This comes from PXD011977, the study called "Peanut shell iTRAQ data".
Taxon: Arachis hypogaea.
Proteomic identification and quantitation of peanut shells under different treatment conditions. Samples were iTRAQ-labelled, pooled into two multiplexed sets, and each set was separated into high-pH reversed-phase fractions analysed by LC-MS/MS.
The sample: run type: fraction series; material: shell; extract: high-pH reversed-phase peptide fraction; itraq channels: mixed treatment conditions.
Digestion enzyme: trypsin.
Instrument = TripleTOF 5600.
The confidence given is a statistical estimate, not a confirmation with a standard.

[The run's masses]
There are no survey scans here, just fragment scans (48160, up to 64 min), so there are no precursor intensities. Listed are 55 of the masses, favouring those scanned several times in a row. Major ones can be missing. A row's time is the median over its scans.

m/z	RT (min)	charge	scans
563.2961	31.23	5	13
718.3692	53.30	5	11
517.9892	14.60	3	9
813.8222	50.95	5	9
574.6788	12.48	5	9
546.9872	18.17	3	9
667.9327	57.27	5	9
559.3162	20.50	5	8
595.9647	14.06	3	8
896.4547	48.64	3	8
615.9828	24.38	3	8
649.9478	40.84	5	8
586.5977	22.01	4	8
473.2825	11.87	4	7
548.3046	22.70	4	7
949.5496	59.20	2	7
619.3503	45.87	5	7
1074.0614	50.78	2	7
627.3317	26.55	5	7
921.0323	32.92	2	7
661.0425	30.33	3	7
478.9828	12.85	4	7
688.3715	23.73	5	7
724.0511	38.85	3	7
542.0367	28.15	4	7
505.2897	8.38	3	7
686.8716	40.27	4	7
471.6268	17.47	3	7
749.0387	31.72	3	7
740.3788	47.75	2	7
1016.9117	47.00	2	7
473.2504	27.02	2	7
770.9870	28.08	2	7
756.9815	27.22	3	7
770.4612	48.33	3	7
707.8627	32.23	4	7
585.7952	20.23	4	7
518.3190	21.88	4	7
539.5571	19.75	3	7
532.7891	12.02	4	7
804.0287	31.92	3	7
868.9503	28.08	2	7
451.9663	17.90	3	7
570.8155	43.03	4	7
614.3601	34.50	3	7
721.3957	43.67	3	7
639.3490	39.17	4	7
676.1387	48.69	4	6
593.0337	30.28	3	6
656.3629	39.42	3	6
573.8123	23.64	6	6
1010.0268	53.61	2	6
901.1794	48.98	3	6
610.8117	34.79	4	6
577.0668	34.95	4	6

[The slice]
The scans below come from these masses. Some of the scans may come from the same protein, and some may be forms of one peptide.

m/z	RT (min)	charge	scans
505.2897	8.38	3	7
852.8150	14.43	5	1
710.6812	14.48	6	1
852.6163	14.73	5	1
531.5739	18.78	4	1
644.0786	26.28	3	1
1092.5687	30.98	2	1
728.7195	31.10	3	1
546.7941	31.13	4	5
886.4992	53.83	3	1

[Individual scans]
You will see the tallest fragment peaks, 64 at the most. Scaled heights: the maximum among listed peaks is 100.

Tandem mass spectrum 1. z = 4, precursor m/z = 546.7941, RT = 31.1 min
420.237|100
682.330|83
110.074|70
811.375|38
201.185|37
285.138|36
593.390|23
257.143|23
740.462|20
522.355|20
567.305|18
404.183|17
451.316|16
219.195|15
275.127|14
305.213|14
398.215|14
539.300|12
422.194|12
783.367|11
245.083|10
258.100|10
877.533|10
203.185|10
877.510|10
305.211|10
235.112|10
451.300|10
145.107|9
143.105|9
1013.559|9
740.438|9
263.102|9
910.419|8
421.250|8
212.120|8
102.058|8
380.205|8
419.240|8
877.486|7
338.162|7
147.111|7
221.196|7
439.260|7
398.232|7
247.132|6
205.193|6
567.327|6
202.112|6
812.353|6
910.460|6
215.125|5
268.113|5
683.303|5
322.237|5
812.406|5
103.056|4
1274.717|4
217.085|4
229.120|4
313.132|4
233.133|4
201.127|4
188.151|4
Potential peptides:
#1 (+304.21)-DFDEVLFHHFAAK(+304.21): almost certain
From: Uncharacterized protein (Ahy_A07g037359, A0A445CIH8)
Interpreted peaks:
  420.24 b1+
  682.33 b3+
  110.07 H immonium
  811.38 b4+
  593.39 y3+
  740.46 y4+
  522.36 y2+
  567.31 b2+
  451.32 y1+
  398.22 int LFH
  422.19 int FHH
  877.51 y5+
  305.21 tag ion
  263.10 int FD
  439.26 y5++
  910.46 b5+
  1274.72 y8+

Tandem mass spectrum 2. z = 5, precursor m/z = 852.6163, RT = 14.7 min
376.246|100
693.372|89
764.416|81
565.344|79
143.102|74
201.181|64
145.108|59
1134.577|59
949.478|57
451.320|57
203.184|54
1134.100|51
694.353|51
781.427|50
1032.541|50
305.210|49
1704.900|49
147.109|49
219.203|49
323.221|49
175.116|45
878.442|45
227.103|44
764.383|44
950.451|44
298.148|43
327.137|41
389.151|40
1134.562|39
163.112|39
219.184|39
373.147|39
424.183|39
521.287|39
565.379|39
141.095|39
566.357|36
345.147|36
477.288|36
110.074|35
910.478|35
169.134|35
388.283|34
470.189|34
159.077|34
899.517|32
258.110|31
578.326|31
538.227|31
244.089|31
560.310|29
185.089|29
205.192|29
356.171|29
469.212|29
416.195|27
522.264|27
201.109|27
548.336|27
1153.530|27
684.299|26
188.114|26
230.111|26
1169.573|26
Potential peptides:
#1 (+304.21)-ATTDANATTGADAAGENGVPEAGDK(+304.21)PVQMETDNK(+304.21): highly likely
From: Uncharacterized protein (Ahy_A07g037359, A0A445CIH8)
Interpreted peaks:
  376.25 b1+
  693.37 b4+
  764.42 b5+
  949.48 b7+
  451.32 y1+
  1134.10 y15++
  781.43 y4+
  1032.54 b8-H2O+
  305.21 tag ion
  878.44 b6+
  389.15 int QME
  1134.56 b9-NH3+
  910.48 y5+
  470.19 int PEAGD
  899.52 y10++
  258.11 int ADA
  548.34 y2-NH3+
  1169.57 y7+

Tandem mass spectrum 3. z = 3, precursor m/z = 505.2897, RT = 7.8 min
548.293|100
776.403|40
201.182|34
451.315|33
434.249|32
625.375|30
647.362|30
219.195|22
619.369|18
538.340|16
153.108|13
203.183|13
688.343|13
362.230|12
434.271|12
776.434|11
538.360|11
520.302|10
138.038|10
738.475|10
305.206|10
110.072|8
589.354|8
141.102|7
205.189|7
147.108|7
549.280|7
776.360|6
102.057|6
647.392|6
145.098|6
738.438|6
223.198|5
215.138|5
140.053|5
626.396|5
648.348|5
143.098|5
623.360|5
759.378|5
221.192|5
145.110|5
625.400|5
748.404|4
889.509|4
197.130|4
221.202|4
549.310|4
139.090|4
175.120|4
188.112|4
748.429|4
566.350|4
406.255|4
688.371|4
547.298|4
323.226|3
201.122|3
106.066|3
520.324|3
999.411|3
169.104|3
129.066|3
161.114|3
Potential peptides:
#1 (+304.21)-ENVEISSK(+304.21): almost certain
From: Pectinesterase (Ahy_A05g025042, A0A445D7V0)
Interpreted peaks:
  548.29 b2+
  776.40 b4+
  451.32 y1+
  434.25 b1+
  625.38 y3+
  647.36 b3+
  619.37 a3+
  538.34 y2+
  520.30 a2+
  759.38 b4-NH3+
  748.40 a4+
  406.26 a1+
  201.12 int IS

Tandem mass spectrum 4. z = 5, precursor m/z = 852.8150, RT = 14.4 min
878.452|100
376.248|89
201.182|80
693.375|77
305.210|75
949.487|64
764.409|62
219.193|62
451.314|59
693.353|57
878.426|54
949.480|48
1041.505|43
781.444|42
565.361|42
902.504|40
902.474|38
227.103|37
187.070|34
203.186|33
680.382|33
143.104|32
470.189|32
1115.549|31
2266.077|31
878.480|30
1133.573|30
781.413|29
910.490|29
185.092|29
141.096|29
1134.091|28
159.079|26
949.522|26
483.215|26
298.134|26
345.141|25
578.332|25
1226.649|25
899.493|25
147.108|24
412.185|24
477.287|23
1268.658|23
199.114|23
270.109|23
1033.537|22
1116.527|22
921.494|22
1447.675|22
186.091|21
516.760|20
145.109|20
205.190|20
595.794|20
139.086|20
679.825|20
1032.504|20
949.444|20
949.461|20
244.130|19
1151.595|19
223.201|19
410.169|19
Against scan 2, this peptide measures about 0.99 Da heavier. Recurring here: that scan's b4+, b5+, b6+, b7+, y1+, y4+, y5+ and y15++.
Potential peptides:
#1 (+304.21)-ATTDANATTGADAAGEN(+0.98)GVPEAGDK(+304.21)PVQMETDNK(+304.21): more likely than not
#2 (+304.21)-ATTDANATTGADAAGENGVPEAGDK(+304.21)PVQMETDNK(+304.21) selected as M+1: less likely
A deamidated peptide is hard to tell from a heavier isotope of the unmodified one.
From: Uncharacterized protein (Ahy_A07g037359, A0A445CIH8)
Interpreted peaks, assuming the first:
  878.45 b6+
  376.25 b1+
  693.38 b4+
  949.49 b7+
  764.41 b5+
  451.31 y1+
  1041.51 y6+
  781.44 y4+
  565.36 y2+
  680.38 y3+
  470.19 int PEAGD
  1133.57 b9-H2O+
  910.49 y5+
  1134.09 y15++
  345.14 int TGAD
  899.49 y10++
  1268.66 y8+
  921.49 a7+
  1447.68 b13-H2O+
  1151.60 b9+

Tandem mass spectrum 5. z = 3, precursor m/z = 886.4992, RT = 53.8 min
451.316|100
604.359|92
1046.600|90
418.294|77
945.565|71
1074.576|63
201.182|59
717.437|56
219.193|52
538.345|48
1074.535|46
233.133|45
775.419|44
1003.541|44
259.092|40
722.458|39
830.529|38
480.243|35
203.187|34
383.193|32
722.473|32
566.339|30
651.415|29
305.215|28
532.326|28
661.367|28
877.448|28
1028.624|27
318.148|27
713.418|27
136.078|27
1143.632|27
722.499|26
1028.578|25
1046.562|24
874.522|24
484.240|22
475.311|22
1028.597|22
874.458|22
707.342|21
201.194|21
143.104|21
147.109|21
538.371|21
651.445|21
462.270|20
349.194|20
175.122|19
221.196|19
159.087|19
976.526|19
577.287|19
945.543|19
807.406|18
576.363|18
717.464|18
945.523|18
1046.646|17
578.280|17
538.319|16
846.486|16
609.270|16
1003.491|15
Potential peptides:
#1 (+304.21)-LGELLDTPPPGLDEAIAISK(+304.21): almost certain
From: ArsA/GET3 Anion-transporting ATPase-like domain-containing protein (Ahy_B09g098931, A0A444XSM9)
Interpreted peaks:
  451.32 y1+
  604.36 b3+
  1046.60 b7+
  418.29 b1+
  945.57 b6+
  717.44 b4+
  538.35 y2+
  830.53 b5+
  480.24 int PPGLD
  383.19 int PGLD
  722.47 y4+
  475.31 b2+
  1028.60 b7-H2O+
  651.45 y3+
  462.27 int PPPGL
  576.36 a3+

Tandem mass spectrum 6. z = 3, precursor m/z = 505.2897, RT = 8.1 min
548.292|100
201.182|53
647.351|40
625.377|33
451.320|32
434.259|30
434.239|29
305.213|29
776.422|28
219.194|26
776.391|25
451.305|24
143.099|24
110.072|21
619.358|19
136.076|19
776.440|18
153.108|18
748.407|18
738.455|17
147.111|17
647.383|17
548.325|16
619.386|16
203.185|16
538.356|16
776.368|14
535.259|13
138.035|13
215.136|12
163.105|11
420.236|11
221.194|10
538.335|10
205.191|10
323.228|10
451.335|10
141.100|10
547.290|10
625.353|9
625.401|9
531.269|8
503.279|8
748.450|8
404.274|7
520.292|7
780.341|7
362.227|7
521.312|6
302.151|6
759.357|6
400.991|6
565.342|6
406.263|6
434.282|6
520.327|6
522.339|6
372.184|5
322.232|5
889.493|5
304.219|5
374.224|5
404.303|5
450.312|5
The same precursor as scan 3 and at about the same time. Shared peaks include that scan's b1+, b2+, y1+ and y3+.
Potential peptides:
#1 (+304.21)-ENVEISSK(+304.21): almost certain
From: Pectinesterase (Ahy_A05g025042, A0A445D7V0)
Interpreted peaks:
  548.29 b2+
  625.38 y3+
  451.32 y1+
  434.26 b1+
  305.21 tag ion
  776.42 b4+
  738.46 y4+
  538.36 y2+
  531.27 b2-NH3+
  406.26 a1+
  889.49 b5+

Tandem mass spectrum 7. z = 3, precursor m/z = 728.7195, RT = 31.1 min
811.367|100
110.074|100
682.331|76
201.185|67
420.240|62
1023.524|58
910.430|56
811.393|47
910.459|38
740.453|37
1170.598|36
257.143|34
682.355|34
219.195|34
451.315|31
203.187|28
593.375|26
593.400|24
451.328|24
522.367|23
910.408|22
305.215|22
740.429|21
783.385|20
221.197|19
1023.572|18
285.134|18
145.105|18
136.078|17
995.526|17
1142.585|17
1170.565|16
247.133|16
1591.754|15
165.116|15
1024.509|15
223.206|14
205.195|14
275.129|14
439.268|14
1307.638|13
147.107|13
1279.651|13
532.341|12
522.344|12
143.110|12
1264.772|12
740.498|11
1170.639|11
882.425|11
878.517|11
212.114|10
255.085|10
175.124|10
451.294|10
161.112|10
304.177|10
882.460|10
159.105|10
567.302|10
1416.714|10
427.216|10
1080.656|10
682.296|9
The same neutral mass as scan 1, in a different charge state and at about the same time. Shared peaks include that scan's b3+, b4+, b5+, y1+, y2+, y3+, y4+ and y5++.
Potential peptides:
#1 (+304.21)-DFDEVLFHHFAAK(+304.21): almost certain
From: Uncharacterized protein (Ahy_A07g037359, A0A445CIH8)
Interpreted peaks:
  811.37 b4+
  682.33 b3+
  420.24 b1+
  1023.52 b6+
  910.46 b5+
  740.45 y4+
  1170.60 b7+
  451.32 y1+
  593.40 y3+
  995.53 a6+
  1591.75 b10+
  439.27 y5++
  1307.64 b8+
  1279.65 a8+
  522.34 y2+
  567.30 b2+

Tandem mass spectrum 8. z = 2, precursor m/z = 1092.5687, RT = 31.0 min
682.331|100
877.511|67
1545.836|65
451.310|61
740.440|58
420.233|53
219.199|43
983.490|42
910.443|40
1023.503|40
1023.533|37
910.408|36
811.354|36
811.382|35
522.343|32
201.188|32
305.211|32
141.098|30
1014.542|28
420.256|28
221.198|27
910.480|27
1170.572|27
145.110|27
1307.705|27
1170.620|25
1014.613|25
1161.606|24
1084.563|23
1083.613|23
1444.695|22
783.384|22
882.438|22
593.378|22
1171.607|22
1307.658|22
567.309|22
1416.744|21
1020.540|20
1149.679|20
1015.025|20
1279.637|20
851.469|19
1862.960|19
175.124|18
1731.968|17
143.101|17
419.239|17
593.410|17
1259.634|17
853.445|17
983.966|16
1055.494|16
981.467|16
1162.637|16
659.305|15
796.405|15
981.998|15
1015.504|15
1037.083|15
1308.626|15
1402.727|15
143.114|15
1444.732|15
The same neutral mass as scan 7, at another charge and at about the same time. Recurring here: scan 7's b2+, b3+, b4+, b5+, b6+, b7+, b8+ and y1+.
Potential peptides:
#1 (+304.21)-DFDEVLFHHFAAK(+304.21): almost certain
From: Uncharacterized protein (Ahy_A07g037359, A0A445CIH8)
Interpreted peaks:
  682.33 b3+
  877.51 y5+
  451.31 y1+
  420.23 b1+
  910.44 b5+
  1023.53 b6+
  811.38 b4+
  305.21 tag ion
  1170.62 b7+
  783.38 a4+
  1307.66 b8+
  567.31 b2+
  796.41 b10++
  1444.73 b9+

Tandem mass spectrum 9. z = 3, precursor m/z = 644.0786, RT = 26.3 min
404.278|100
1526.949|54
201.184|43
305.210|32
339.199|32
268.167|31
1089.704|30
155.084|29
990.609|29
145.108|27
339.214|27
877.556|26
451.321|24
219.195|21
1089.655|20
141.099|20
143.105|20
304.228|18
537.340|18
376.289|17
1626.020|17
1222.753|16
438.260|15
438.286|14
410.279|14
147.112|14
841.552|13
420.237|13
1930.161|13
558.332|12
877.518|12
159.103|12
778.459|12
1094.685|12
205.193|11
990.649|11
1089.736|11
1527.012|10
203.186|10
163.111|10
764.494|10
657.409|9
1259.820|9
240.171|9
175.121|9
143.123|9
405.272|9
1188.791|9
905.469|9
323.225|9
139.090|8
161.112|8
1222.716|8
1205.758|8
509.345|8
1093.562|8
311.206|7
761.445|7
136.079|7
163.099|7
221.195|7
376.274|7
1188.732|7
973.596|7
Potential peptides:
#1 (+304.21)-VPGLAVVIVGNRK(+304.21): almost certain
From: Uncharacterized protein (Ahy_B06g080530, A0A444YI88)
Interpreted peaks:
  404.28 b1+
  1526.95 y12+
  268.17 int PGL
  1089.70 y7+
  877.56 y5+
  451.32 y1+
  537.34 int PGLAVV
  376.29 a1+
  841.55 b6+
  990.65 y6+
  1259.82 y9+
  1188.79 y8+
  761.45 y4-NH3+
  973.60 y6-NH3+

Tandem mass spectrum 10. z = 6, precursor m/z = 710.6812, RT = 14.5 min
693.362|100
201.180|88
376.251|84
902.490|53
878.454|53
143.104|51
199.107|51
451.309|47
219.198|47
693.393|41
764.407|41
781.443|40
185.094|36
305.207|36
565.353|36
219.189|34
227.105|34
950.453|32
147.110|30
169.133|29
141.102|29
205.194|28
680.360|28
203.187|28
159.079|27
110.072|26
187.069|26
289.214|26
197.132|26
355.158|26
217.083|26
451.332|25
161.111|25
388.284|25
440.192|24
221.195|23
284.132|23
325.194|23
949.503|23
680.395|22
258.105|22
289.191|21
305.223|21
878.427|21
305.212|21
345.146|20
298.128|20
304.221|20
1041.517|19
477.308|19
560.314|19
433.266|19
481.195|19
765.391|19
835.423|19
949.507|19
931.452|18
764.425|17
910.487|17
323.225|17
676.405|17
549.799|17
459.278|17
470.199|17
Same neutral mass as scan 2, in a different charge state and at about the same time. Shared peaks include that scan's b1+, b4+, b5+, b6+, y4+ and y5+.
Potential peptides:
#1 (+304.21)-ATTDANATTGADAAGENGVPEAGDK(+304.21)PVQMETDNK(+304.21): highly likely
From: Uncharacterized protein (Ahy_A07g037359, A0A445CIH8)
Interpreted peaks:
  693.36 b4+
  376.25 b1+
  902.49 int PEAGDK(+304.21)
  878.45 b6+
  764.41 b5+
  781.44 y4+
  565.35 y2+
  949.50 b7+
  680.40 y3+
  305.21 tag ion
  1041.52 y6+
  910.49 y5+
  459.28 b2-H2O+

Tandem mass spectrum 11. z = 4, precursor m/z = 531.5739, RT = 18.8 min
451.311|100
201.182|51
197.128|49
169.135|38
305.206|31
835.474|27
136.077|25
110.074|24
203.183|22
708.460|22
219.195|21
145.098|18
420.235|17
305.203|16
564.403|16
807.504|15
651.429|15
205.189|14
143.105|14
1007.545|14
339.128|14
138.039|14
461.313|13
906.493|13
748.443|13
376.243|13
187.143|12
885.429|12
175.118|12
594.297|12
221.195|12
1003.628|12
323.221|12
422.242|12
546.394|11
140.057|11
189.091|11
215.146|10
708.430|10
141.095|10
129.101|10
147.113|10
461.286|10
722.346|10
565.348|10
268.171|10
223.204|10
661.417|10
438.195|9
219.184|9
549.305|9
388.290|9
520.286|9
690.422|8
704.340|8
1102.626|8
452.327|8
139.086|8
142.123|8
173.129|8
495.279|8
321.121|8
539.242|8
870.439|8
Potential peptides:
#1 ITASSDLK(+304.21)PVVGSIK(+304.21): more likely than not
From: Pectinesterase (Ahy_A05g025042, A0A445D7V0), if the peptide is right
Interpreted peaks:
  451.31 y1+
  197.13 b2-H2O+
  708.46 y4+
  564.40 y2+
  651.43 y3+
  748.44 int SDLK(+304.21)
  187.14 a2+
  1003.63 y7+
  546.39 y2-H2O+
  708.43 b11++
  268.17 b3-H2O+
  661.42 int DLK(+304.21)
  1102.63 b8-H2O+

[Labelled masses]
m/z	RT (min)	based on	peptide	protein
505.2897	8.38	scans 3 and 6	(+304.21)-ENVEISSK(+304.21)	Pectinesterase (A0A445D7V0)
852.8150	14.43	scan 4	(+304.21)-ATTDANATTGADAAGEN(+0.98)GVPEAGDK(+304.21)PVQMETDNK(+304.21) (uncertain)	Uncharacterized protein (A0A445CIH8)
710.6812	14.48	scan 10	(+304.21)-ATTDANATTGADAAGENGVPEAGDK(+304.21)PVQMETDNK(+304.21)	Uncharacterized protein (A0A445CIH8)
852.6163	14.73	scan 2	(+304.21)-ATTDANATTGADAAGENGVPEAGDK(+304.21)PVQMETDNK(+304.21)	Uncharacterized protein (A0A445CIH8)
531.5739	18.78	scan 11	ITASSDLK(+304.21)PVVGSIK(+304.21) (uncertain)	Pectinesterase (A0A445D7V0), if the peptide is right
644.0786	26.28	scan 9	(+304.21)-VPGLAVVIVGNRK(+304.21)	Uncharacterized protein (A0A444YI88)
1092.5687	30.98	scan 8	(+304.21)-DFDEVLFHHFAAK(+304.21)	Uncharacterized protein (A0A445CIH8)
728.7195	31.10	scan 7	(+304.21)-DFDEVLFHHFAAK(+304.21)	Uncharacterized protein (A0A445CIH8)
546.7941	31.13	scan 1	(+304.21)-DFDEVLFHHFAAK(+304.21)	Uncharacterized protein (A0A445CIH8)
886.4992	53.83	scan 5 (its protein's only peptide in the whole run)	(+304.21)-LGELLDTPPPGLDEAIAISK(+304.21)	ArsA/GET3 Anion-transporting ATPase-like domain-containing protein (A0A444XSM9) (rests on one peptide)

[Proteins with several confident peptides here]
- Scans 1, 2, 4, 7, 8 and 10: 2 peptides of Uncharacterized protein (Ahy_A07g037359, A0A445CIH8). These scans cover residues 233-245 and 548-581 of its 1769 residues.